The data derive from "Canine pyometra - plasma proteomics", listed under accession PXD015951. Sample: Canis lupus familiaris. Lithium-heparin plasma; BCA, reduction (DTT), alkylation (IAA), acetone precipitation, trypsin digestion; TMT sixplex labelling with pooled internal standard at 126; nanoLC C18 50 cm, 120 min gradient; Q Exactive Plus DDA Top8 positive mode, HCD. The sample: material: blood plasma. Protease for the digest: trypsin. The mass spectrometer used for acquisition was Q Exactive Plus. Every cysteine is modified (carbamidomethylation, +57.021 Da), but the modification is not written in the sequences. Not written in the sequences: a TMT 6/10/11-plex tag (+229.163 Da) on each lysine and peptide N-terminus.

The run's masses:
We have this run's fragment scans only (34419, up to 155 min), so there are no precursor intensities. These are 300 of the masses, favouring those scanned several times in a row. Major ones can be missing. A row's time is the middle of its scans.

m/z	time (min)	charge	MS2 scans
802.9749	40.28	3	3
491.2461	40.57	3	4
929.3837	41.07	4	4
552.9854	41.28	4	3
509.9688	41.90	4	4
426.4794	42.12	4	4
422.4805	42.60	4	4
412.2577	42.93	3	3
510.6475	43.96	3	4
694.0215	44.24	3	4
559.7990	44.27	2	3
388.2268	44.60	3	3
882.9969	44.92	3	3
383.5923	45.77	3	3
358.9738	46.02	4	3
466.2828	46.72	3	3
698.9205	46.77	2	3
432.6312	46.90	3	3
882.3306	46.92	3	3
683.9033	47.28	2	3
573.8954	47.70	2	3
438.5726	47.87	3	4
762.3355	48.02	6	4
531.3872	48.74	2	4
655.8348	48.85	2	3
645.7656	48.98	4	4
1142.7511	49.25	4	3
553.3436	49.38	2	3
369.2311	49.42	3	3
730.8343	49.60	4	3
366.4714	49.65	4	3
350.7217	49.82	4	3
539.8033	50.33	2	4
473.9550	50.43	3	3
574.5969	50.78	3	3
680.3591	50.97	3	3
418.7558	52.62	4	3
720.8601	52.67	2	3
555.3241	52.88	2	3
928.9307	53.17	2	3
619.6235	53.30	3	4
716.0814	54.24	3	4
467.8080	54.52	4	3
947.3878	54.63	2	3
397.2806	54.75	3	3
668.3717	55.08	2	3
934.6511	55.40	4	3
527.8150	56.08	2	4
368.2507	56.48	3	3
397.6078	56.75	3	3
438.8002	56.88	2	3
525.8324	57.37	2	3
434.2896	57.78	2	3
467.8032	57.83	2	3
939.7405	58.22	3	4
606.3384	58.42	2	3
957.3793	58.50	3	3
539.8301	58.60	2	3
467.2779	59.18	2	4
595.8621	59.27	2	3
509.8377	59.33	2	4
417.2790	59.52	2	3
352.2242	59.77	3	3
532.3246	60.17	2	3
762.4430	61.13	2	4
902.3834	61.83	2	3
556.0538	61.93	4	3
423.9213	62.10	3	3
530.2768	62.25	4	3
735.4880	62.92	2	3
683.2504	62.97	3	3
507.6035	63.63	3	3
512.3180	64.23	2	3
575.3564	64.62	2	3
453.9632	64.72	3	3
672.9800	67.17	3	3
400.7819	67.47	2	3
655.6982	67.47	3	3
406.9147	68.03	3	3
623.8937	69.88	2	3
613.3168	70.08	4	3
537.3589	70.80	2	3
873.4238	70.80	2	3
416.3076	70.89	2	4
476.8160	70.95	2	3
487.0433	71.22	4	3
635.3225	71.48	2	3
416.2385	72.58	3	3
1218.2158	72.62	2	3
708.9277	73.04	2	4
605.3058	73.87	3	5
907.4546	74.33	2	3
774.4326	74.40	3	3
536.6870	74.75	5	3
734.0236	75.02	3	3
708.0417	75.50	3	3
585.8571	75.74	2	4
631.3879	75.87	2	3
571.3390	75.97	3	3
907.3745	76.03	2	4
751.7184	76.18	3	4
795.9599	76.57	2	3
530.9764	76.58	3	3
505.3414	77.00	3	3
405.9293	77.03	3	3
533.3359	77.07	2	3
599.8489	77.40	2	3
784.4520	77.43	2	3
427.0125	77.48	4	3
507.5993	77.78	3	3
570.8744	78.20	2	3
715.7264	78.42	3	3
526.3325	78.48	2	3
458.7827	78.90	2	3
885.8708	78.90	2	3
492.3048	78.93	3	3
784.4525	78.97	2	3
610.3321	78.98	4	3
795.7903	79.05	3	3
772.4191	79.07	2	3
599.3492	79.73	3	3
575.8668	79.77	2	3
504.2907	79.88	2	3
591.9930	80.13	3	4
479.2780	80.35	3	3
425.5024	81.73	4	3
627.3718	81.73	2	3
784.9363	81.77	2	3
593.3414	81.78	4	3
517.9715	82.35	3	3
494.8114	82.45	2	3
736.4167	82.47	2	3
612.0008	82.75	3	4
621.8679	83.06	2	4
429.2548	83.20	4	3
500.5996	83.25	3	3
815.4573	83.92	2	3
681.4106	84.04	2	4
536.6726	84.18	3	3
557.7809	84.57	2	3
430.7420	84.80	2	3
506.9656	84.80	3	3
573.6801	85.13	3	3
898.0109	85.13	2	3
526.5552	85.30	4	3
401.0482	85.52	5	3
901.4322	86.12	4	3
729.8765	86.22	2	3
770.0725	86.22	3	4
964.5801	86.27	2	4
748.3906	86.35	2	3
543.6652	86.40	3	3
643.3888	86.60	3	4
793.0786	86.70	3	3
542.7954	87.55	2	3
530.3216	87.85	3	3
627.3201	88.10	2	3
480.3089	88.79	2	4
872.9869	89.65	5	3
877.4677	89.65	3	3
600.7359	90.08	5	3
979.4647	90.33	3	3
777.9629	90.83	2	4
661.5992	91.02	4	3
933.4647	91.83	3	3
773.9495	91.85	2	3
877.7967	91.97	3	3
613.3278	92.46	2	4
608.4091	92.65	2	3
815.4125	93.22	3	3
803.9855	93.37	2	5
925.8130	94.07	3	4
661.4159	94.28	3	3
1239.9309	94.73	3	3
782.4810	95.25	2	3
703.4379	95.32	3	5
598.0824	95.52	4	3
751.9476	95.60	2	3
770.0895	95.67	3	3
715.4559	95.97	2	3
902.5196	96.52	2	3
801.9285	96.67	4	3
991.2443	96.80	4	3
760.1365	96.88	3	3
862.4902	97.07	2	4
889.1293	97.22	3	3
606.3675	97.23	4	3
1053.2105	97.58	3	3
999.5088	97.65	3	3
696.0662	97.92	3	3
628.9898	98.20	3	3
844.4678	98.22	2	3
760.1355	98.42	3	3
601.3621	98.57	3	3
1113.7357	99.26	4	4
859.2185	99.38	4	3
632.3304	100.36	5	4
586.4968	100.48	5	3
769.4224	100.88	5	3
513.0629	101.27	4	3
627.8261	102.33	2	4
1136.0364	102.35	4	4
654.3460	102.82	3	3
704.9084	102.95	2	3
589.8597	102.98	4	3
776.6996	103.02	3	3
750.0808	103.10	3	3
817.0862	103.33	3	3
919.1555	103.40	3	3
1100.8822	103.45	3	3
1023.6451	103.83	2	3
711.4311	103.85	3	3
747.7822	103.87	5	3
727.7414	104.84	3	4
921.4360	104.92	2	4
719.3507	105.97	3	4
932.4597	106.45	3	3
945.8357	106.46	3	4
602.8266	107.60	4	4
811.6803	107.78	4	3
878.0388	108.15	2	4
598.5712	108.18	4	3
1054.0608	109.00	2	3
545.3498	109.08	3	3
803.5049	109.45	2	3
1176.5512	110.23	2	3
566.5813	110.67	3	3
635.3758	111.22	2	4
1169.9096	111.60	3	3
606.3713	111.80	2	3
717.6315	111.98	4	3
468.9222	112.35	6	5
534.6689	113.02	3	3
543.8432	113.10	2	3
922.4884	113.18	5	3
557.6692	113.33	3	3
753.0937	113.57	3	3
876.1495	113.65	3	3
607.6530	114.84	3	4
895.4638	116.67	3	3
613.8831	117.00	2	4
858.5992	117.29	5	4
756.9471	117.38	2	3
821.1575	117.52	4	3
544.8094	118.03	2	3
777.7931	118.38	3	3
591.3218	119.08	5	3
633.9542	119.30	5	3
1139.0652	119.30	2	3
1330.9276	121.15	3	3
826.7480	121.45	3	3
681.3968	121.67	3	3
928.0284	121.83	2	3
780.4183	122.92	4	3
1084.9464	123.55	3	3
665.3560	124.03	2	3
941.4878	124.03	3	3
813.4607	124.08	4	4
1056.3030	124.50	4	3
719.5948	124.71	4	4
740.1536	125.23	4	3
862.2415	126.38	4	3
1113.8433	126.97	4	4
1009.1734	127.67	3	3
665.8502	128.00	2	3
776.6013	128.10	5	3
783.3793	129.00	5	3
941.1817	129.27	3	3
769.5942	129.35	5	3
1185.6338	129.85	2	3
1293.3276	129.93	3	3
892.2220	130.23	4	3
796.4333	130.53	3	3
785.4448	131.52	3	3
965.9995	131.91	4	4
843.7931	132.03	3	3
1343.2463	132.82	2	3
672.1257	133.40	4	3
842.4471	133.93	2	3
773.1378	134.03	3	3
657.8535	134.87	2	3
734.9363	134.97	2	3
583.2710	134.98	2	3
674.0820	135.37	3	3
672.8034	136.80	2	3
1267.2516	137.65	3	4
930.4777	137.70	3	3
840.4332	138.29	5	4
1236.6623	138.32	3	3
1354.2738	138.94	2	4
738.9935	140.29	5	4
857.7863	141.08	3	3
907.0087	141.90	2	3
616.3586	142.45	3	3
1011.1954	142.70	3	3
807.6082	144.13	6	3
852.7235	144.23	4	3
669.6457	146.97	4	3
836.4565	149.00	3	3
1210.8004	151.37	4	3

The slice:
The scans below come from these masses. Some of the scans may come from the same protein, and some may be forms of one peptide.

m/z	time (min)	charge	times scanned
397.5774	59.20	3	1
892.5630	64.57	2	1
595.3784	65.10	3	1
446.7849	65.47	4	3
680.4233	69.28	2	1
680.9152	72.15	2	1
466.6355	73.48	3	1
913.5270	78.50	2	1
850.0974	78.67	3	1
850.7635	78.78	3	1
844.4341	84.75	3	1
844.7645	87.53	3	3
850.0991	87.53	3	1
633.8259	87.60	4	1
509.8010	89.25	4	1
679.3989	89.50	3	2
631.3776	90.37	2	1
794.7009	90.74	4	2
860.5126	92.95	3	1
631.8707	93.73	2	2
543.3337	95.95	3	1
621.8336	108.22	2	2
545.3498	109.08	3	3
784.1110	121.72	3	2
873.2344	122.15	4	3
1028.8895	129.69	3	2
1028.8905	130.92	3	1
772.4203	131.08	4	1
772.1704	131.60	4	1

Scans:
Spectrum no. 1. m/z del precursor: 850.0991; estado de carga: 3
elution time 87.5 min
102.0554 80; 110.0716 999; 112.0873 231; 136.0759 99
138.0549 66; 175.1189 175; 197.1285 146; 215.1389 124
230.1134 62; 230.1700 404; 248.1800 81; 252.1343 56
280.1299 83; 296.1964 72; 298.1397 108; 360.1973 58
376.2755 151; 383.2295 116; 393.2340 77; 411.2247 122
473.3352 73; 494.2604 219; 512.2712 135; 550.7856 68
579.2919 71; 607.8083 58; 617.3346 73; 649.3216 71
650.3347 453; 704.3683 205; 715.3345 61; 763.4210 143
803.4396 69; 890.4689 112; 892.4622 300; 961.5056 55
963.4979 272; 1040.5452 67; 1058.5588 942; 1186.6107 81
Peak labels: y1 +R (175.12) | b1 +Y (393.23) | b4 +AAN[Deamidated] (650.33) | b5 +I (763.42) | b6 +E (892.46) | b7 +A (963.50) | b8^2 +H (550.79) | b9^2 +G (579.29) | b10^2 +G (607.81) | b11-H2O^2 (649.32) | int LT-H2O (197.13) | int LT (215.14) | imm. E (102.06) | imm. H (110.07) | imm. R-NH3 (112.09) | imm. Y (136.08) | whole tag (230.17)
Ranked matches:
1. YAAN[Deamidated]IEAHGGTNINDAM[Oxidation]LTAVR, 0.80

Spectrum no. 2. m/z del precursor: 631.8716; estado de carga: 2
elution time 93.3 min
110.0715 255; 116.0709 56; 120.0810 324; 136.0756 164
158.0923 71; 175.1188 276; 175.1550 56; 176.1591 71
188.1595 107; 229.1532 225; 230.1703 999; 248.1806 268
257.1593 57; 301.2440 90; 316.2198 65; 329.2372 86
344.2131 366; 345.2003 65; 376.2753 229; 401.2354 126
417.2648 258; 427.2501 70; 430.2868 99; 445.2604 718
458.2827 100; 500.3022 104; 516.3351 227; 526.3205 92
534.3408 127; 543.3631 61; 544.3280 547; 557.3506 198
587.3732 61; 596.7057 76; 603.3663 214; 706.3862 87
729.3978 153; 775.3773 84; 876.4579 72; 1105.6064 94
Peak labels: y1 +R (175.12) | y4 +FIV (534.34) | y6 +GN[Deamidated] (706.39) | b1 +V (329.24) | b3 +LD (557.35) | b5 +GN[Deamidated] (729.40) | b6 +F (876.46) | y1-NH3 (158.09) | y2-NH3 (257.16) | a1 (301.24) | imm. F (120.08) | whole tag (230.17)
Ranked matches:
1. VLDGN[Deamidated]FIVR, 0.98

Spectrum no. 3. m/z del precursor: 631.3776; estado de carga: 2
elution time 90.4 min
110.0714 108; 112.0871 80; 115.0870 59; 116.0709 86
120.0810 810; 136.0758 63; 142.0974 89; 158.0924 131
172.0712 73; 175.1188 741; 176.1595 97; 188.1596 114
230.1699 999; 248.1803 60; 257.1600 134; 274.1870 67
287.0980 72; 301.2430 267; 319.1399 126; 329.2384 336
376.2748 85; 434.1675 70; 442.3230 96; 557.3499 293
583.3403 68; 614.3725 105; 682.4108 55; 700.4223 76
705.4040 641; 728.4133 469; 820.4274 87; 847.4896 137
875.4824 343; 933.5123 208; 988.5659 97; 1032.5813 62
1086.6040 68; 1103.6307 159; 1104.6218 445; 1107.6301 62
Relative to scan 2, this peptide measures about 0.99 Da lighter. The peaks in common include that scan's b1, b3 and y1. Shifted by that mass: that scan's b5 to 728.41, b6 to 875.48, y6 to 705.40.
Peak labels: y1 +R (175.12) | y2 +V (274.19) | y6 (705.40) | y7 +D (820.43) | y8 +L (933.51) | b1 +V (329.24) | b2 +L (442.32) | b3 +D (557.35) | b4 +G (614.37) | b5 +N (728.41) | b6 +F (875.48) | b7 +I (988.57) | y1-NH3 (158.09) | y2-NH3 (257.16) | a1 (301.24) | a5 (700.42) | a6 (847.49) | int GN (172.07) | int DGN (287.10) | int GNF (319.14) | int DGNF (434.17) | imm. R-NH3 (112.09) | imm. F (120.08) | whole tag (230.17)
Ranked matches:
1. VLDGNFIVR, 0.99

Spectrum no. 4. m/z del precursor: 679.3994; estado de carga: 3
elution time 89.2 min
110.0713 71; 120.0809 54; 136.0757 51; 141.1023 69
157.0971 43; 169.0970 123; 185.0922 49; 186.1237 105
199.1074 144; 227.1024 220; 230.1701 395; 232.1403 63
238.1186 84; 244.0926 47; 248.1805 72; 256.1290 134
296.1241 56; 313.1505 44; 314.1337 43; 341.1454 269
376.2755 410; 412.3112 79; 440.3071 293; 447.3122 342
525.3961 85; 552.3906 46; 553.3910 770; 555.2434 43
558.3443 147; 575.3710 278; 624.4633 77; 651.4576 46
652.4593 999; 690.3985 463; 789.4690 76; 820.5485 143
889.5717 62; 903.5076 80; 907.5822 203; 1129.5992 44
Peak labels: y1 +K (376.28) | y2 +A (447.31) | y3 +Q (575.37) | y4 +D (690.40) | y5 +V (789.47) | y6 +N (903.51) | y8 +PE (1129.60) | b2 +PL (440.31) | b3 +L (553.39) | b4 +V (652.46) | b6 +PA (820.55) | b7 +S (907.58) | y3-NH3 (558.34) | b7-H2O (889.57) | a2 (412.31) | a3 (525.40) | a4 (624.46) | int PA-CO (141.10) | int SP-CO (157.10) | int PA (169.10) | int SP (185.09) | int PE-CO (199.11) | int PE (227.10) | int PAS-H2O (238.12) | int EN (244.09) | int PAS (256.13) | int SPE-H2O (296.12) | int SPE (314.13) | int PEN (341.15) | int PENVD (555.24) | whole tag (230.17)
Ranked matches:
1. PLLVPASPENVDQAK, 0.99

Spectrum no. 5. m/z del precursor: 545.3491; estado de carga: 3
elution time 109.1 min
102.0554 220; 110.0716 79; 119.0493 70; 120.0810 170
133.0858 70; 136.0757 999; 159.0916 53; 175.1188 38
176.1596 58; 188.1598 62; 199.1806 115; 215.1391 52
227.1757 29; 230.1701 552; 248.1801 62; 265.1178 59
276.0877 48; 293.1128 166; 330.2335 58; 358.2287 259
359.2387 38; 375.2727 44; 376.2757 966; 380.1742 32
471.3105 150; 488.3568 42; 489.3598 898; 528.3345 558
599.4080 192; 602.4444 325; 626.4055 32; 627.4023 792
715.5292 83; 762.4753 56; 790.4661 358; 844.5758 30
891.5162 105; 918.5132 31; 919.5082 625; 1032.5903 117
Peak labels: y1 +K (376.28) | y2 +L (489.36) | y3 +L (602.44) | y4 +L (715.53) | y5 +E (844.58) | b1 +Q (358.23) | b2 +L (471.31) | b3 +G (528.33) | b4 +V (627.40) | b5 +Y (790.47) | b6 +E (919.51) | b7 +L (1032.59) | a1 (330.23) | a4 (599.41) | a5 (762.48) | a6 (891.52) | int LL-CO (199.18) | int LL (227.18) | int YE-CO (265.12) | int YE (293.11) | imm. E (102.06) | imm. Y (136.08) | whole tag (230.17)
Ranked matches:
1. QLGVYELLLK, 0.99

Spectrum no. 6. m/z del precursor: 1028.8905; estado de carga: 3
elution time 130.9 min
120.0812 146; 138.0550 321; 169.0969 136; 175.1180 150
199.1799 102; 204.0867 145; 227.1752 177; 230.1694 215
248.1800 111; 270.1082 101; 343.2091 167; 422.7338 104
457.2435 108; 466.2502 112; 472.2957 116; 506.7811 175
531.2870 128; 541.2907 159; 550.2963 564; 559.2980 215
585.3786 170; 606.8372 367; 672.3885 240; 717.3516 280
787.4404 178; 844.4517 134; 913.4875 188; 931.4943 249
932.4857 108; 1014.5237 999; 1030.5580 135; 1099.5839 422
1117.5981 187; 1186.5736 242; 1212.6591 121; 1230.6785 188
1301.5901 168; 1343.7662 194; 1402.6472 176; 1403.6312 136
Peak labels: y1 +R (175.12) | y3 +PA (343.21) | y5 +TS (531.29) | y7 +GE (717.35) | y10 +PTV (1014.52) | y12 +GD (1186.57) | y13 +D (1301.59) | y14 +T (1402.65) | b2 +EL (472.30) | b3 +L (585.38) | b5 +SD (787.44) | b6 +G (844.45) | b7 +S (931.49) | b8 +V (1030.56) | b9 +S (1117.60) | b10 +L (1230.68) | b11 +I (1343.77) | b7-H2O (913.49) | b9-H2O (1099.58) | b10-H2O (1212.66) | int PA (169.10) | int LL-CO (199.18) | int LL (227.18) | int GDP (270.11) | whole tag (230.17)
Ranked matches:
1. ELLSDGSVSLIILLTDGDPTVGETSPAR, 0.99

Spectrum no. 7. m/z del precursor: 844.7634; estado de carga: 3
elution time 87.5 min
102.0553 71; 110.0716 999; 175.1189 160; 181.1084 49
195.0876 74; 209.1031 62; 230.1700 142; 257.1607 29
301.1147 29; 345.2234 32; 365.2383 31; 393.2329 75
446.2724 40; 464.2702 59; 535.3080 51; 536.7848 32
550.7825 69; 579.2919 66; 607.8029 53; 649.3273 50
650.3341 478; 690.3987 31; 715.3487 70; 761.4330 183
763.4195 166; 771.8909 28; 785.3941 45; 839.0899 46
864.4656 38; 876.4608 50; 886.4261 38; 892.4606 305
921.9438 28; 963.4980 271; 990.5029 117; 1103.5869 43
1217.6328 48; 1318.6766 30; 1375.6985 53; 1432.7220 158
Peak labels: y1 +R (175.12) | y3 +AV (345.22) | y4 +T (446.27) | y6 +ML (690.40) | y7 +A (761.43) | y8 +D (876.46) | y9 +N (990.50) | y10 +I (1103.59) | y11 +N (1217.63) | y12 +T (1318.68) | y13 +G (1375.70) | y14 +G (1432.72) | y15^2 +H (785.39) | b1 +Y (393.23) | b2 +A (464.27) | b3 +A (535.31) | b4 +N[Deamidated] (650.33) | b5 +I (763.42) | b6 +E (892.46) | b7 +A (963.50) | b8^2 +H (550.78) | b9^2 +G (579.29) | b10^2 +G (607.80) | b12^2 +TN (715.35) | b13^2 +I (771.89) | b15^2 +ND (886.43) | b16^2 +A (921.94) | y2-NH3 (257.16) | b11-H2O^2 (649.33) | a1 (365.24) | a6 (864.47) | prec-NH3^3 (839.09) | int AH-CO (181.11) | int HG (195.09) | int AH (209.10) | int NDA (301.11) | imm. E (102.06) | imm. H (110.07) | whole tag (230.17)
Ranked matches:
1. YAAN[Deamidated]IEAHGGTNINDAMLTAVR, 0.99

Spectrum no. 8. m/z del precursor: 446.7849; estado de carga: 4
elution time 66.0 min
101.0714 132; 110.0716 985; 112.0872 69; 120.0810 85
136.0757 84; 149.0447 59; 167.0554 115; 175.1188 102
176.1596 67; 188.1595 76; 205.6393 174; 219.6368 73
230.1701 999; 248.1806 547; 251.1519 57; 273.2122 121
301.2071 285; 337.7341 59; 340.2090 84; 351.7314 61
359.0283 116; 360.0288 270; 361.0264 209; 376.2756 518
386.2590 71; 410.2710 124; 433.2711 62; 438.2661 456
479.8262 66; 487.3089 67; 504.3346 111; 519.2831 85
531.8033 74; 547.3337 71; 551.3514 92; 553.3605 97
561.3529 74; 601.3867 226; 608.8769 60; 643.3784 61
Peak labels: y1 +K (376.28) | y2 +Q (504.33) | y3 +P (601.39) | y4^2 +K (479.83) | y5^2 +F (553.36) | b1 +A (301.21) | b2 +H (438.27) | b2^2 (219.64) | b3 +I (551.35) | b4^2 +Q (340.21) | y2-NH3 (487.31) | y6-NH3^2 (608.88) | a1 (273.21) | a2 (410.27) | int HI (251.15) | imm. Q (101.07) | imm. H (110.07) | imm. F (120.08) | whole tag (230.17)
Ranked matches:
1. AHIQFKPQK, 0.99

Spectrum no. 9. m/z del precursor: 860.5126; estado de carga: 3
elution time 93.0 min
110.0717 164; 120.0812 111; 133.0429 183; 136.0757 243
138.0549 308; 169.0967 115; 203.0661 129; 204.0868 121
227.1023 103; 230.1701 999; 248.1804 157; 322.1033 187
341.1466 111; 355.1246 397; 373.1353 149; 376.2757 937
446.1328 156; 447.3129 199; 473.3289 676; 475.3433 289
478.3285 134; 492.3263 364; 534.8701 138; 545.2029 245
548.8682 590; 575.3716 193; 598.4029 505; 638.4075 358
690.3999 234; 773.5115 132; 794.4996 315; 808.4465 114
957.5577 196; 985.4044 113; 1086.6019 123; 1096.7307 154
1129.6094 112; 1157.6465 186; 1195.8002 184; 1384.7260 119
Against scan 4, the neutral mass is about 543.34 Da heavier. Recurring here: scan 4's y1, y2, y3, y4 and y8. Moved by the same mass: that scan's b3 to 1096.73 (b5 here), b4 to 1195.80 (b6 here).
Peak labels: y1 +K (376.28) | y2 +A (447.31) | y3 +Q (575.37) | y4 +D (690.40) | y8 (1129.61) | y11 +PAS (1384.73) | b2 +WK (773.51) | b4^2 +PL (492.33) | b5 +L (1096.73) | b5^2 (548.87) | b6 +V (1195.80) | b6^2 (598.40) | int PEN (341.15) | whole tag (230.17)
Ranked matches:
1. WKPLLVPASPENVDQAK, 0.99

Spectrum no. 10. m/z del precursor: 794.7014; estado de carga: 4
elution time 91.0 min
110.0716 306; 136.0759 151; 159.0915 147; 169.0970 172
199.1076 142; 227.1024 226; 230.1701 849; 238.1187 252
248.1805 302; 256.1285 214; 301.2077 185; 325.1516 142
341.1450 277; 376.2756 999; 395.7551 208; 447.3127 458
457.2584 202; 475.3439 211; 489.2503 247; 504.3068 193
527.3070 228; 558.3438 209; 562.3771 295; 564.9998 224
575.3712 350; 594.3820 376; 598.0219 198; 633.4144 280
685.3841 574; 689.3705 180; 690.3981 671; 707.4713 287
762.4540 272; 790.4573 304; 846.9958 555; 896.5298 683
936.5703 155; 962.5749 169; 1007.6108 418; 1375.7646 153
Compared with scan 9, this peptide measures about 596.26 Da heavier. The peaks in common include scan 9's y1, y2, y3 and y4. Shifted by that mass, divided by the ion's charge: that scan's b4^2 to 790.46 (b10^2 here), b5^2 to 847.00 (b11^2 here), b6^2 to 896.53 (b12^2 here).
Peak labels: y1 +K (376.28) | y2 +A (447.31) | y3 +Q (575.37) | y4 +D (690.40) | b3 +SGD (489.25) | b5 +VT (689.37) | b8^2 +HWK (685.38) | b8^3 (457.26) | b10^2 +PL (790.46) | b10^3 (527.31) | b11^2 +L (847.00) | b11^3 (565.00) | b12^2 +V (896.53) | b12^3 (598.02) | y3-NH3 (558.34) | int PA (169.10) | int PE-CO (199.11) | int PE (227.10) | int PAS-H2O (238.12) | int PAS (256.13) | int PEN (341.15) | imm. H (110.07) | imm. W (159.09) | whole tag (230.17)
Ranked matches:
1. SGDVTHWKPLLVPASPENVDQAK, 0.90

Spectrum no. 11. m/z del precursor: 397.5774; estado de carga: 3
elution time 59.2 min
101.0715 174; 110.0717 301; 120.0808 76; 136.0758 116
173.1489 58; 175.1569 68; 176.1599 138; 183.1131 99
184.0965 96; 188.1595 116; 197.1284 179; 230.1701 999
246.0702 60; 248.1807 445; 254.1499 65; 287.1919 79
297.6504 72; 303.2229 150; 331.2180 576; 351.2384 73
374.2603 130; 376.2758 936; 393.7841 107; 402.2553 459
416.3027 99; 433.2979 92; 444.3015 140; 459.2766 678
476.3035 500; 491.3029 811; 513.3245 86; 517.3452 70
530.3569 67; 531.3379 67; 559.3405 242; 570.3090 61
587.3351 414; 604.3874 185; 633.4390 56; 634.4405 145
Peak labels: y1 +K (376.28) | y2 +D (491.30) | y3 +L (604.39) | b1 +T (331.22) | b2 +A (402.26) | b3 +G (459.28) | b4 +Q (587.34) | b4-NH3 (570.31) | a1 (303.22) | a2 (374.26) | a4 (559.34) | imm. Q (101.07) | whole tag (230.17)
Ranked matches:
1. TAGQLDK, 0.99

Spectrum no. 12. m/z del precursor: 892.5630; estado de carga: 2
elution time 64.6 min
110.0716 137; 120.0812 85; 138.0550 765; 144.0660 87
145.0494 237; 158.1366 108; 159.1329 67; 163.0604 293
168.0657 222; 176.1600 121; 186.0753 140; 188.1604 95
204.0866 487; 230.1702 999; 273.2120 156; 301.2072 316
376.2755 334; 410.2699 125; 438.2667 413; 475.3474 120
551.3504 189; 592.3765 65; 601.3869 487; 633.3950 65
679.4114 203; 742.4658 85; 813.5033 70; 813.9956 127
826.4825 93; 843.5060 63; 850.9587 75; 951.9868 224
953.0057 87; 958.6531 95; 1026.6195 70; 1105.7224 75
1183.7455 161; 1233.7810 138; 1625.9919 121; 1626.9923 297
Same neutral mass as scan 8, at another charge. Shared peaks include scan 8's b1, b2, b3, y1 and y3.
Peak labels: y1 +K (376.28) | y3 +PQ (601.39) | y4 +K (958.65) | y5 +F (1105.72) | y6 +Q (1233.78) | y8^2 +HI (742.47) | b1 +A (301.21) | b2 +H (438.27) | b3 +I (551.35) | b4 +Q (679.41) | b5 +F (826.48) | b6 +K (1183.75) | b6^2 (592.38) | a1 (273.21) | a2 (410.27) | int QFK (633.40) | imm. H (110.07) | imm. F (120.08) | whole tag (230.17)
Ranked matches:
1. AHIQFKPQK, 0.99

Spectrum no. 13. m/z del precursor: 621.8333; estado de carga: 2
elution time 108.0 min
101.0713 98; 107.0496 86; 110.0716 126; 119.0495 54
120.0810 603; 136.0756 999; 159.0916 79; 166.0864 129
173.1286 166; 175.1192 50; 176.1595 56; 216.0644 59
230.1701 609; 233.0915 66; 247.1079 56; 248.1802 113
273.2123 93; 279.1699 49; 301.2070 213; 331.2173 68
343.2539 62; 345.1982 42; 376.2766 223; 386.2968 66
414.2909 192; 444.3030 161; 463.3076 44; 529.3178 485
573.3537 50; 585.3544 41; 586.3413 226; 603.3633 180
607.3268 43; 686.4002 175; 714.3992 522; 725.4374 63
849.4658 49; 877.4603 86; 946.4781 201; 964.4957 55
Peak labels: y1 +F (166.09) | y2 +L (279.17) | b1 +A (301.21) | b2 +I (414.29) | b3 +D (529.32) | b4 +G (586.34) | b5 +Q (714.40) | b6 +Y (877.46) | b7 +S (964.50) | b7-H2O (946.48) | a1 (273.21) | a2 (386.30) | a5 (686.40) | a6 (849.47) | imm. Q (101.07) | imm. F (120.08) | imm. Y (136.08) | whole tag (230.17)
Ranked matches:
1. AIDGQYSLF, 0.99

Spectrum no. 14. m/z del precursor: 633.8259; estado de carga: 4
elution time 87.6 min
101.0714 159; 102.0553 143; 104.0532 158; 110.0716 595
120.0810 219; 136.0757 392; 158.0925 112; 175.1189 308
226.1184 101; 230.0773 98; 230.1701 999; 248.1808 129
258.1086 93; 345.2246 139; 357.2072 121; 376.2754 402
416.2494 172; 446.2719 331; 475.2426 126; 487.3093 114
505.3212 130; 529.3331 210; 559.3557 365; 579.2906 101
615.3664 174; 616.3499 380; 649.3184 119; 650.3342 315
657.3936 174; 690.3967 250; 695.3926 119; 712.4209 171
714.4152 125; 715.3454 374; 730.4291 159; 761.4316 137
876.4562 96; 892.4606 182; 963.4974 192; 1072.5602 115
Same neutral mass as scan 7, in a different charge state and at about the same time. Recurring here: that scan's b9^2, b12^2, y1, y3, y4, y6, y7 and y8.
Peak labels: y1 +R (175.12) | y3 +AV (345.22) | y4 +T (446.27) | y5 +L (559.36) | y6 +M (690.40) | y7 +A (761.43) | y8 +D (876.46) | b4 (650.33) | b6 +IE (892.46) | b7 +A (963.50) | b9^2 +HG (579.29) | b12^2 +GTN (715.35) | y1-NH3 (158.09) | b11-H2O^2 (649.32) | int ND (230.08) | int AAN[Deamidated] (258.11) | imm. E (102.06) | imm. M (104.05) | imm. H (110.07) | imm. Y (136.08) | whole tag (230.17)
Ranked matches:
1. YAAN[Deamidated]IEAHGGTNINDAMLTAVR, 0.95

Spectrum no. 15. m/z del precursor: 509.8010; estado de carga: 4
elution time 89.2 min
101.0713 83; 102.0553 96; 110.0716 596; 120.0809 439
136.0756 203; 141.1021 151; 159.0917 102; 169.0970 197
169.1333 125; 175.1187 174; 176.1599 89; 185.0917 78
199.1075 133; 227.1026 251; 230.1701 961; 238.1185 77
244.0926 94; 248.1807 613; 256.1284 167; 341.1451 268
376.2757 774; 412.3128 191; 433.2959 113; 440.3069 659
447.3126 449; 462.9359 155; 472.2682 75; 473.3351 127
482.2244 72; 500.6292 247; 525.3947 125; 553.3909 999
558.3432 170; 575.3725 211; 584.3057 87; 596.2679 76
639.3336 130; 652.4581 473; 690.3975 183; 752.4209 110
The same neutral mass as scan 4, in a different charge state and at about the same time. Shared peaks include scan 4's b2, b3, b4, y1, y2, y3 and y4.
Peak labels: y1 +K (376.28) | y2 +A (447.31) | y3 +Q (575.37) | y4 +D (690.40) | b2 +PL (440.31) | b3 +L (553.39) | b4 +V (652.46) | y3-NH3 (558.34) | a2 (412.31) | a3 (525.39) | int PA-CO (141.10) | int PA (169.10) | int SP (185.09) | int PE-CO (199.11) | int PE (227.10) | int PAS-H2O (238.12) | int EN (244.09) | int PAS (256.13) | int PEN (341.15) | int PASPE (482.22) | int PASPEN (596.27) | imm. Q (101.07) | imm. E (102.06) | whole tag (230.17)
Ranked matches:
1. PLLVPASPENVDQAK, 0.99

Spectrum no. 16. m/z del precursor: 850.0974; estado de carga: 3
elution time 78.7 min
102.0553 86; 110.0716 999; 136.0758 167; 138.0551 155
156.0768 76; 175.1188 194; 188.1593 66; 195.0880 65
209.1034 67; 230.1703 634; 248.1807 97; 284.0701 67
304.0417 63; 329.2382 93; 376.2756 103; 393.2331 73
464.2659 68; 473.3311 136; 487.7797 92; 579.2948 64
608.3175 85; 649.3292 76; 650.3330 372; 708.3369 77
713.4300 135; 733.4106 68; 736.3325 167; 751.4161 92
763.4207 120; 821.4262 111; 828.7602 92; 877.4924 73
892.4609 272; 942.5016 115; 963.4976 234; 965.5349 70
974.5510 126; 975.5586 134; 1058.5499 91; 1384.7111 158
Against scan 14, this peptide measures about 16.00 Da heavier. Shared peaks include that scan's b4, b6, b7, b9^2 and y1.
Peak labels: y1 +R (175.12) | b1 +Y (393.23) | b2 +A (464.27) | b4 +AN[Deamidated] (650.33) | b5 +I (763.42) | b6 +E (892.46) | b7 +A (963.50) | b9^2 +HG (579.29) | y7-CH4SO (713.43) | y9-CH4SO (942.50) | y14-CH4SO (1384.71) | prec-CH4SO^3 (828.76) | int HG (195.09) | int AH (209.10) | imm. E (102.06) | imm. H (110.07) | imm. Y (136.08) | whole tag (230.17)
Ranked matches:
1. YAAN[Deamidated]IEAHGGTNINDAM[Oxidation]LTAVR, 0.80

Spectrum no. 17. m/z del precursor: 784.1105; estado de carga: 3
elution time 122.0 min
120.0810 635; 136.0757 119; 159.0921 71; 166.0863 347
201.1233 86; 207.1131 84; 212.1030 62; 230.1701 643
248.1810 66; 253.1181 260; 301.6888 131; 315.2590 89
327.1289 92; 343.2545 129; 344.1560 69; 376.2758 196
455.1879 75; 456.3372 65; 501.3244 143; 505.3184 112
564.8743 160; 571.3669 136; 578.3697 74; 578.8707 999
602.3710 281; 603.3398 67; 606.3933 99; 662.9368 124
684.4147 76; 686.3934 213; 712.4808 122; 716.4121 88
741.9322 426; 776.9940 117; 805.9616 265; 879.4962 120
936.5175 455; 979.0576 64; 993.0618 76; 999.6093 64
Peak labels: y1 +F (166.09) | y2 +S (253.12) | b1 +I (343.25) | b2 +L (456.34) | b3 +D (571.37) | b4 +D (686.39) | b6^2 +LK (578.87) | b8^2 +PN (684.41) | b9^2 +D (741.93) | b10^2 +Q (805.96) | b11^2 +F (879.50) | b12^2 +N (936.52) | b13^2 +L (993.06) | a1 (315.26) | int IS (201.12) | int PN (212.10) | int PND (327.13) | int PNDQ (455.19) | imm. F (120.08) | whole tag (230.17)
Ranked matches:
1. ILDDLKPNDQFNLISF, 0.99

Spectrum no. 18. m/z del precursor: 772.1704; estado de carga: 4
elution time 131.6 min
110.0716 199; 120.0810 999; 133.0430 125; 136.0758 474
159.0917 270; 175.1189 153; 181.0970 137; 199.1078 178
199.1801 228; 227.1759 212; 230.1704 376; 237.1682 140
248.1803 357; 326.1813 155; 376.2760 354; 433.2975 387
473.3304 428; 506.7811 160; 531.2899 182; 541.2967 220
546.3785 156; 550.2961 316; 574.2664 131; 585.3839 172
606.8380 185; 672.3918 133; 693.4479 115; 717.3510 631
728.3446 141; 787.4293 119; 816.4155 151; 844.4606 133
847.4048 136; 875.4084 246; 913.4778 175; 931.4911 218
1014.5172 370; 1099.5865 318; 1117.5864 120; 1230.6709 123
Peak labels: y1 +R (175.12) | y5 (531.29) | y7 +GE (717.35) | y8 +V (816.42) | y10 +PT (1014.52) | b3 +ELL (585.38) | b5 +SD (787.43) | b6 +G (844.46) | b7 +S (931.49) | b9 +VS (1117.59) | b10 +L (1230.67) | y3-NH3 (326.18) | b7-H2O (913.48) | b9-H2O (1099.59) | whole tag (230.17)
Ranked matches:
1. ELLSDGSVSLIILLTDGDPTVGETSPAR as its M+1 isotope, 0.90

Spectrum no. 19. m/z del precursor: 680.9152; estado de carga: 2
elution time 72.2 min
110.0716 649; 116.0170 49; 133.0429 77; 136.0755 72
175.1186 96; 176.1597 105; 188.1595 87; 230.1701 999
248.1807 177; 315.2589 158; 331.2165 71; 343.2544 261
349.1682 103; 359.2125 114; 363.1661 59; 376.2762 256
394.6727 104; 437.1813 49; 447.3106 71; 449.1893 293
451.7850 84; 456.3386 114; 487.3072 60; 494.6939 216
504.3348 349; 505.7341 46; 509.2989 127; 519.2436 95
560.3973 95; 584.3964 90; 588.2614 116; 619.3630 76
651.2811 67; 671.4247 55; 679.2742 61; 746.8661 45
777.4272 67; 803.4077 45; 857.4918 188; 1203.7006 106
Peak labels: y1 +K (376.28) | y2 +Q (504.33) | y3 +N[Deamidated] (619.36) | y5 +SA (777.43) | b1 +L (343.25) | b2 +L (456.34) | b3 +Q (584.40) | b4 +S (671.42) | b6 +AN[Deamidated] (857.49) | y2-NH3 (487.31) | a1 (315.26) | whole tag (230.17)
Ranked matches:
1. LLQSAN[Deamidated]QK, 0.99

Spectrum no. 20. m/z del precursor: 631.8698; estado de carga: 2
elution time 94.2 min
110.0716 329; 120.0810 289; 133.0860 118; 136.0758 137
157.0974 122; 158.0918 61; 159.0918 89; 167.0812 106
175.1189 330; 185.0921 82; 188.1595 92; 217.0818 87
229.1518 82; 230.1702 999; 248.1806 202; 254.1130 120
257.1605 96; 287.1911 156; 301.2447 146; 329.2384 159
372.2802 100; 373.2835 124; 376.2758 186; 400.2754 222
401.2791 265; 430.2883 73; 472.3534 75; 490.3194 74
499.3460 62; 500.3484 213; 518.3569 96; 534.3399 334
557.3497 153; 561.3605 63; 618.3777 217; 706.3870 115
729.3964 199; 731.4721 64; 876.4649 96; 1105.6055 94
Same precursor as scan 2. Shared peaks include scan 2's b1, b3, b5, b6, y1, y4 and y6.
Peak labels: y1 +R (175.12) | y4 +FIV (534.34) | y6 +GN[Deamidated] (706.39) | b1 +V (329.24) | b3 +LD (557.35) | b5 +GN[Deamidated] (729.40) | b6 +F (876.46) | y1-NH3 (158.09) | y2-NH3 (257.16) | a1 (301.24) | imm. F (120.08) | whole tag (230.17)
Ranked matches:
1. VLDGN[Deamidated]FIVR, 0.99

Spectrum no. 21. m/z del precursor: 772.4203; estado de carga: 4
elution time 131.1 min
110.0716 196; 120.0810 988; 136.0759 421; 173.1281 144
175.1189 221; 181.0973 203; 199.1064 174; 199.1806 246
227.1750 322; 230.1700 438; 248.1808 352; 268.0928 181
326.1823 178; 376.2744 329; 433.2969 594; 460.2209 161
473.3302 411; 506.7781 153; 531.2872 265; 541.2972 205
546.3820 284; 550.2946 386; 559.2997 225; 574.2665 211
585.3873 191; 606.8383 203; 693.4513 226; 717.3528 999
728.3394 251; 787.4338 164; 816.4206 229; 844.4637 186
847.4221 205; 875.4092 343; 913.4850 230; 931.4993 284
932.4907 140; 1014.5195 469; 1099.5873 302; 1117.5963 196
Peak labels: y1 +R (175.12) | y5 (531.29) | y7 +GE (717.35) | y8 +V (816.42) | y10 +PT (1014.52) | b3 +ELL (585.39) | b5 +SD (787.43) | b6 +G (844.46) | b7 +S (931.50) | b9 +VS (1117.60) | y3-NH3 (326.18) | b7-H2O (913.49) | b9-H2O (1099.59) | whole tag (230.17)
Ranked matches:
1. ELLSDGSVSLIILLTDGDPTVGETSPAR as its M+2 isotope, 0.90

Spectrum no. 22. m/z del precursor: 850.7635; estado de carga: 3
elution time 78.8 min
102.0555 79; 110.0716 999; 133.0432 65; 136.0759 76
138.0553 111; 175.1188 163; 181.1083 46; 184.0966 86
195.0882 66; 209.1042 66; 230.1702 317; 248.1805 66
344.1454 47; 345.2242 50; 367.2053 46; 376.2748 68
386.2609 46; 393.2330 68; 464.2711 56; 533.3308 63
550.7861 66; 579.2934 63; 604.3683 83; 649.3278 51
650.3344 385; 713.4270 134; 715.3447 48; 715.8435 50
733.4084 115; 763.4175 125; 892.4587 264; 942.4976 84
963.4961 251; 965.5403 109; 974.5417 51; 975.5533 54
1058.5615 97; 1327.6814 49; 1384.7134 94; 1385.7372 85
Peak labels: no ion series assigned
Ranked matches: unidentified

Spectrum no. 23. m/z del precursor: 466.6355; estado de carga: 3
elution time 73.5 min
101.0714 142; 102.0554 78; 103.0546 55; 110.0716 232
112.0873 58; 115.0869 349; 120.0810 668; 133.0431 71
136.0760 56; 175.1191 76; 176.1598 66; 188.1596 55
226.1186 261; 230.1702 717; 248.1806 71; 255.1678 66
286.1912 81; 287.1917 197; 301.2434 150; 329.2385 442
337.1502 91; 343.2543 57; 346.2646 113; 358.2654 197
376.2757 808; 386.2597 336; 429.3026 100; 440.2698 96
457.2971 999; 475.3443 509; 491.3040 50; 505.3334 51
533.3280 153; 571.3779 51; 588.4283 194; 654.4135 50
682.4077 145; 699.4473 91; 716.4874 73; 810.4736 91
Peak labels: y1 +K (376.28) | y2 +V (475.34) | y3 +L (588.43) | y4 +Q (716.49) | b1 +V (329.24) | b2 +Q (457.30) | b4 +PQ (682.41) | b5 +Q (810.47) | y1-H2O (358.27) | b2-NH3 (440.27) | a1 (301.24) | a2 (429.30) | a4 (654.41) | prec^2 (699.45) | int QP (226.12) | imm. Q (101.07) | whole tag (230.17)
Ranked matches:
1. VQPQQLVK, 0.99

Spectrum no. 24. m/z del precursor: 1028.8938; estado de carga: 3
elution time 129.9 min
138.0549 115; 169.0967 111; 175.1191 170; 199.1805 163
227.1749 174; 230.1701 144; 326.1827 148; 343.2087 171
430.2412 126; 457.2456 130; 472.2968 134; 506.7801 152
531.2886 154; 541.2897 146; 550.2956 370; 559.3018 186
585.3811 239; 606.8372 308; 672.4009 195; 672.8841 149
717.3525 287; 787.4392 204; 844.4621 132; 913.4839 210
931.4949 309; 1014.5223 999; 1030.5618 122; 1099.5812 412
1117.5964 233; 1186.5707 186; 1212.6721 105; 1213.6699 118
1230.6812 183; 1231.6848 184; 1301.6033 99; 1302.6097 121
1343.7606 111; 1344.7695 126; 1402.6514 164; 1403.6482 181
Same precursor as scan 6. Recurring here: that scan's y1, y3, y5, y7, y10, y12, y13 and y14.
Peak labels: y1 +R (175.12) | y3 +PA (343.21) | y4 +S (430.24) | y5 +T (531.29) | y7 +GE (717.35) | y10 +PTV (1014.52) | y12 +GD (1186.57) | y13 +D (1301.60) | y14 +T (1402.65) | b2 +EL (472.30) | b3 +L (585.38) | b5 +SD (787.44) | b6 +G (844.46) | b7 +S (931.49) | b8 +V (1030.56) | b9 +S (1117.60) | b10 +L (1230.68) | b11 +I (1343.76) | y3-NH3 (326.18) | b7-H2O (913.48) | b9-H2O (1099.58) | b10-H2O (1212.67) | int PA (169.10) | int LL-CO (199.18) | int LL (227.17) | whole tag (230.17) | b10-H2O isotope (1213.67) | b10 isotope (1231.68) | y13 isotope (1302.61) | b11 isotope (1344.77) | y14 isotope (1403.65)
Ranked matches:
1. ELLSDGSVSLIILLTDGDPTVGETSPAR, 0.99

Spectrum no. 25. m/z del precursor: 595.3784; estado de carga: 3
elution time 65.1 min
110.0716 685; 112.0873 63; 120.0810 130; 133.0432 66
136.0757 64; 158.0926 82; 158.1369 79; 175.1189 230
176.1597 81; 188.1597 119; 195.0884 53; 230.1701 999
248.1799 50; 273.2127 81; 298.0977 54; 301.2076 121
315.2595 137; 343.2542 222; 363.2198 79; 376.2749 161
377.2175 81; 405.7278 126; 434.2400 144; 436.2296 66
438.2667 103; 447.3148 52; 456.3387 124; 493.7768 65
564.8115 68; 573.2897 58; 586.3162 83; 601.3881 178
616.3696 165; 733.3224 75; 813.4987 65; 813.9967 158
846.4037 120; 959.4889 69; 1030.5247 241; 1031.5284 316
The same neutral mass as scan 12, in a different charge state. The peaks in common include that scan's b1, b2, y1 and y3.
Peak labels: y1 +K (376.27) | y3 +PQ (601.39) | b1 +A (301.21) | b2 +H (438.27) | a1 (273.21) | imm. H (110.07) | imm. F (120.08) | whole tag (230.17)
Ranked matches:
1. AHIQFKPQK, 0.99
Likely interfering peptide: LLCHGGFR, charge 2, m/z 594.83; its peaks: y1 (175.12) | y4 (436.23) | b2 (456.34) | y5 (573.29) | b3 (616.37) | y6 (733.32) | y7 (846.40)

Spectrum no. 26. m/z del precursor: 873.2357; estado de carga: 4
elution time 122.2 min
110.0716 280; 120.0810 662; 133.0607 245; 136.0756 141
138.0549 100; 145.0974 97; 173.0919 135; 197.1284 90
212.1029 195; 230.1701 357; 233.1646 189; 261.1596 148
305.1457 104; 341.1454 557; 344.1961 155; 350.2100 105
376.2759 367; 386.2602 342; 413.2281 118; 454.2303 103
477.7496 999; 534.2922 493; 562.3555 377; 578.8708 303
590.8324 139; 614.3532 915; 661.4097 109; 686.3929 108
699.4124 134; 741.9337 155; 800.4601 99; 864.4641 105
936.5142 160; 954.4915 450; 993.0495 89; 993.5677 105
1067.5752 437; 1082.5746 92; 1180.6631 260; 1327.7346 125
Against scan 17, this peptide measures about 1139.60 Da heavier. The peaks in common include that scan's b4, b6^2, b9^2, b12^2 and b13^2.
Peak labels: y1 +K (376.28) | y2 +W (562.36) | y3 +H (699.41) | y3^2 (350.21) | y4 +T (800.46) | b4 (686.39) | b6^2 +LK (578.87) | b9^2 +PND (741.93) | b12^2 +QFN (936.51) | b13^2 +L (993.05) | imm. H (110.07) | imm. F (120.08) | whole tag (230.17)
Ranked matches:
1. ILDDLKPNDQFNLISFSGDVTHWK, 0.90

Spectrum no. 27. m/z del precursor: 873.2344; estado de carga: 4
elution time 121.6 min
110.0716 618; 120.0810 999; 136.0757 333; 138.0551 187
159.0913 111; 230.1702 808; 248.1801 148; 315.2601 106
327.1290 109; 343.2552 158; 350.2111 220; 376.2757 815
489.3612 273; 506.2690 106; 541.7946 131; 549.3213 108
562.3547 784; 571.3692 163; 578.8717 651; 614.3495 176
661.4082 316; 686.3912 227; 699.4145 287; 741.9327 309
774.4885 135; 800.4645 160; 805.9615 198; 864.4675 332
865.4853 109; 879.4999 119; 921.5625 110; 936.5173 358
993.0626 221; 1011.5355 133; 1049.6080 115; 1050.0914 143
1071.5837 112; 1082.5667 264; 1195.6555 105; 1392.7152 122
The same precursor as scan 26. The peaks in common include that scan's b9^2, b12^2, b13^2, y1, y2, y3, y3^2 and y4.
Peak labels: y1 +K (376.28) | y2 +W (562.35) | y3 +H (699.41) | y3^2 (350.21) | y4 +T (800.46) | y7 +GDV (1071.58) | y10 +SFS (1392.72) | b1 +I (343.26) | b3 +LD (571.37) | b4 +D (686.39) | b6^2 +LK (578.87) | b9^2 +PND (741.93) | b10^2 +Q (805.96) | b11^2 +F (879.50) | b12^2 +N (936.52) | b13^2 +L (993.06) | b14^2 +I (1049.61) | a1 (315.26) | int PND (327.13) | imm. H (110.07) | imm. F (120.08) | imm. W (159.09) | whole tag (230.17)
Ranked matches:
1. ILDDLKPNDQFNLISFSGDVTHWK, 0.99

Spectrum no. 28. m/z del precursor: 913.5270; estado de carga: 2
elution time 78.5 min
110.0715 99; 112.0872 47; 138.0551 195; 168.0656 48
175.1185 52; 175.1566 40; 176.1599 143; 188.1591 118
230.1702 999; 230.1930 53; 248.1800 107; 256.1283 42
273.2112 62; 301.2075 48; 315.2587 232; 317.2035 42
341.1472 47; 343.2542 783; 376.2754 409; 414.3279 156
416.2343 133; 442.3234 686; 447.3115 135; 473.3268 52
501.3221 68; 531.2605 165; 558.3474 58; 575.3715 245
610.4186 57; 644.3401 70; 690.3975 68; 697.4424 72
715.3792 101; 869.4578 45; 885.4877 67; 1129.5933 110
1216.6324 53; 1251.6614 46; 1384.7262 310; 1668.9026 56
Against scan 15, this peptide measures about 210.14 Da lighter. Recurring here: that scan's y1, y2, y3 and y4. Moved by the same mass: that scan's b3 to 343.25 (b1 here), b4 to 442.32 (b2 here).
Peak labels: y1 +K (376.28) | y2 +A (447.31) | y3 +Q (575.37) | y4 +D (690.40) | y8 (1129.59) | y9 +S (1216.63) | y10^2 +A (644.34) | y11 +P (1384.73) | b1 +L (343.25) | b2 +V (442.32) | b4 +PA (610.42) | b5 +S (697.44) | b10 (1251.66) | y3-NH3 (558.35) | y6-H2O (885.49) | a1 (315.26) | a2 (414.33) | int PAS (256.13) | int PEN (341.15) | whole tag (230.17)
Ranked matches:
1. LVPASPENVDQAK, 0.99

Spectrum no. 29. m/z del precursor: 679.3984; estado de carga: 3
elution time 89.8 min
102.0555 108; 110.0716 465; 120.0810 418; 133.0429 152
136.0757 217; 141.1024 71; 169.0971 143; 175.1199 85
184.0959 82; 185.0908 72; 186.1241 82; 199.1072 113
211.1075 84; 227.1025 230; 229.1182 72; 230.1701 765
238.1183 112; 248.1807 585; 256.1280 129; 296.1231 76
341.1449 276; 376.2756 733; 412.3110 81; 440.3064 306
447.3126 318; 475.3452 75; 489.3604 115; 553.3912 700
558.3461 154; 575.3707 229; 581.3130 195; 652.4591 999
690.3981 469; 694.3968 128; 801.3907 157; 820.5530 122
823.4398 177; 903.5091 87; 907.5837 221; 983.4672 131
The same neutral mass as scan 15, in a different charge state. Recurring here: that scan's b2, b3, b4, y1, y2, y3 and y4.
Peak labels: y1 +K (376.28) | y2 +A (447.31) | y3 +Q (575.37) | y4 +D (690.40) | y6 +NV (903.51) | b2 +PL (440.31) | b3 +L (553.39) | b4 +V (652.46) | b6 +PA (820.55) | b7 +S (907.58) | y3-NH3 (558.35) | a2 (412.31) | int PA-CO (141.10) | int PA (169.10) | int SP (185.09) | int PE-CO (199.11) | int PE (227.10) | int PAS-H2O (238.12) | int PAS (256.13) | int PEN (341.14) | imm. E (102.06) | whole tag (230.17)
Ranked matches:
1. PLLVPASPENVDQAK, 0.99

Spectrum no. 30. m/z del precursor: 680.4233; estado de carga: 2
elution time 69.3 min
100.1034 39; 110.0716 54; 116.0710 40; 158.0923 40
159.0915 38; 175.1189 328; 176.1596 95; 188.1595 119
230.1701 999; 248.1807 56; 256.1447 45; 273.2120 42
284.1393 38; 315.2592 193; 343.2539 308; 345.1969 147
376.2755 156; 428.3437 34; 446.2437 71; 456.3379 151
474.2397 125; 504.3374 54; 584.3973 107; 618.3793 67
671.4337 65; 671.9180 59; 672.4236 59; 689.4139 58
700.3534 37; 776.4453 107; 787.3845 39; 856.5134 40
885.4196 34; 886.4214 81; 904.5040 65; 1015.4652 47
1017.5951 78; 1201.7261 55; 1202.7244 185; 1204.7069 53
Relative to scan 19, this peptide measures about 0.98 Da lighter. Shared peaks include scan 19's b1, b2, b3, b4, y1 and y2. Shifted by that mass: scan 19's b6 to 856.51, y3 to 618.38, y5 to 776.45.
Peak labels: y1 +K (376.28) | y2 +Q (504.34) | y3 +N (618.38) | y4 +A (689.41) | y5 +S (776.45) | y6 +Q (904.50) | y7 +L (1017.60) | b1 +L (343.25) | b2 +L (456.34) | b3 +Q (584.40) | b4 +S (671.43) | b6 +AN (856.51) | a1 (315.26) | a2 (428.34) | whole tag (230.17)
Ranked matches:
1. LLQSANQK, 0.99

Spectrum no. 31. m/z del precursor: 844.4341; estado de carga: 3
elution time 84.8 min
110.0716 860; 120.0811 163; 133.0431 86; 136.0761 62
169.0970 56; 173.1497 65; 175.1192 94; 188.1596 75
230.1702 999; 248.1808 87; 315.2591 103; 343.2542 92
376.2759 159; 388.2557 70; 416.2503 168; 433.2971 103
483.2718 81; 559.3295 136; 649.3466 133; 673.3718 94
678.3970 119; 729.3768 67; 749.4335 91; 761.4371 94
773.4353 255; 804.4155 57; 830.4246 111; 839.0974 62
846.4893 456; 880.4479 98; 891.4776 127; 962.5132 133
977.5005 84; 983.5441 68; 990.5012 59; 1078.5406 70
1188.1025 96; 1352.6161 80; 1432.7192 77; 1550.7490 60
Compared with scan 7, this peptide measures about 0.99 Da lighter. Shared peaks include scan 7's y1, y7, y9 and y14. Shifted by that mass: that scan's b4 to 649.35, b6 to 891.48, b7 to 962.51.
Peak labels: y1 +R (175.12) | y7 (761.44) | y9 +ND (990.50) | y14 (1432.72) | b4 (649.35) | b6 +IE (891.48) | b7 +A (962.51) | y6-NH3 (673.37) | imm. H (110.07) | imm. Y (136.08) | whole tag (230.17)
Ranked matches:
1. YAANIEAHGGTNINDAMLTAVR, 0.90
Likely interfering peptide: WPSETFTCNVVHPASNTK, charge 3, m/z 845.10; its peaks: y1 (376.28) | y4 (678.40) | b4 (729.38) | y5 (749.43) | b5 (830.42) | y6 (846.49) | y7 (983.54) | b7 (1078.54) | b9 (1352.62) | b11 (1550.75)

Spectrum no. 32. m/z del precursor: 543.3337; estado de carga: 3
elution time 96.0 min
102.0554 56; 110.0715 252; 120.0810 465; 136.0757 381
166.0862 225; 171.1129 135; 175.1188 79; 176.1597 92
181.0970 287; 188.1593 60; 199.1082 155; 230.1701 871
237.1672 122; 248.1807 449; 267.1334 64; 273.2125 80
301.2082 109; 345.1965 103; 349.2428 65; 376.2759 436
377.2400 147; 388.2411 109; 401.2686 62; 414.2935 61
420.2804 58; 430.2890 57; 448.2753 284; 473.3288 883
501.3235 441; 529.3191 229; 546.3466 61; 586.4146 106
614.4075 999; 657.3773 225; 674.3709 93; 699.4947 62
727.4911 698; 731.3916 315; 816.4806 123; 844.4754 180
Peak labels: y1 +K (376.28) | y2 +P (473.33) | y2^2 (237.17) | y3 +I (586.41) | b1 +F (377.24) | b2 +A (448.28) | b4 +PE (674.37) | b5 +G (731.39) | b6 +L (844.48) | a1 (349.24) | a2 (420.28) | a6 (816.48) | imm. E (102.06) | imm. F (120.08) | whole tag (230.17)
Ranked matches:
1. FAPEGLPTIPK, 0.99

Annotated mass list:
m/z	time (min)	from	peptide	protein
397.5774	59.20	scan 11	TAGQLDK	ITIH4
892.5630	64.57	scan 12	AHIQFKPQK	ITIH4
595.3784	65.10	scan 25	AHIQFKPQK	ITIH4
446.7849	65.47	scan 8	AHIQFKPQK	ITIH4
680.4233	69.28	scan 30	LLQSANQK	ITIH4
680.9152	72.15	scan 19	LLQSAN[Deamidated]QK	ITIH4
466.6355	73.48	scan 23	VQPQQLVK	ITIH4
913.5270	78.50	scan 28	LVPASPENVDQAK	ITIH4
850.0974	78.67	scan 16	YAAN[Deamidated]IEAHGGTNINDAM[Oxidation]LTAVR (uncertain)	ITIH4, if the peptide is right
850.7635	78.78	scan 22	not assigned	-
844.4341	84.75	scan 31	YAANIEAHGGTNINDAMLTAVR	ITIH4
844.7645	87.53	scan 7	YAAN[Deamidated]IEAHGGTNINDAMLTAVR	ITIH4
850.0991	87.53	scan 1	YAAN[Deamidated]IEAHGGTNINDAM[Oxidation]LTAVR (uncertain)	ITIH4, if the peptide is right
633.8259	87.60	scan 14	YAAN[Deamidated]IEAHGGTNINDAMLTAVR	ITIH4
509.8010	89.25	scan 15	PLLVPASPENVDQAK	ITIH4
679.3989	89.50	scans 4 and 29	PLLVPASPENVDQAK	ITIH4
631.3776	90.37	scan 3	VLDGNFIVR	ITIH4
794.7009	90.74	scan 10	SGDVTHWKPLLVPASPENVDQAK	ITIH4
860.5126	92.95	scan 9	WKPLLVPASPENVDQAK	ITIH4
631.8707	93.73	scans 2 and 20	VLDGN[Deamidated]FIVR	ITIH4
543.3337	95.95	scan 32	FAPEGLPTIPK	ITIH4
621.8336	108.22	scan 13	AIDGQYSLF	ITIH4
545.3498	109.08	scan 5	QLGVYELLLK	ITIH4
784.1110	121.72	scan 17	ILDDLKPNDQFNLISF	ITIH4
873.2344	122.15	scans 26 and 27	ILDDLKPNDQFNLISFSGDVTHWK	ITIH4
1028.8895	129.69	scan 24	ELLSDGSVSLIILLTDGDPTVGETSPAR	ITIH4
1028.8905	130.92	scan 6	ELLSDGSVSLIILLTDGDPTVGETSPAR	ITIH4
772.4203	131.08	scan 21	ELLSDGSVSLIILLTDGDPTVGETSPAR as its M+2 isotope	ITIH4
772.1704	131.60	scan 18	ELLSDGSVSLIILLTDGDPTVGETSPAR as its M+1 isotope	ITIH4

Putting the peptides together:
- Scans 2, 3, 4, 5, 6, 7, 8, 9, 10, 11, 12, 13, 14, 15, 17, 18, 19, 20, 21, 23, 24, 25, 26, 27, 28, 29, 30, 31 and 32: 16 peptides of Inter-alpha-trypsin inhibitor heavy chain 4 (ITIH4, A0A8C0M760). These scans cover residues 227-244, 285-309, 332-342, 369-407, 409-466 and 474-482 of its 986 residues. Scans 1 and 16 may belong here too.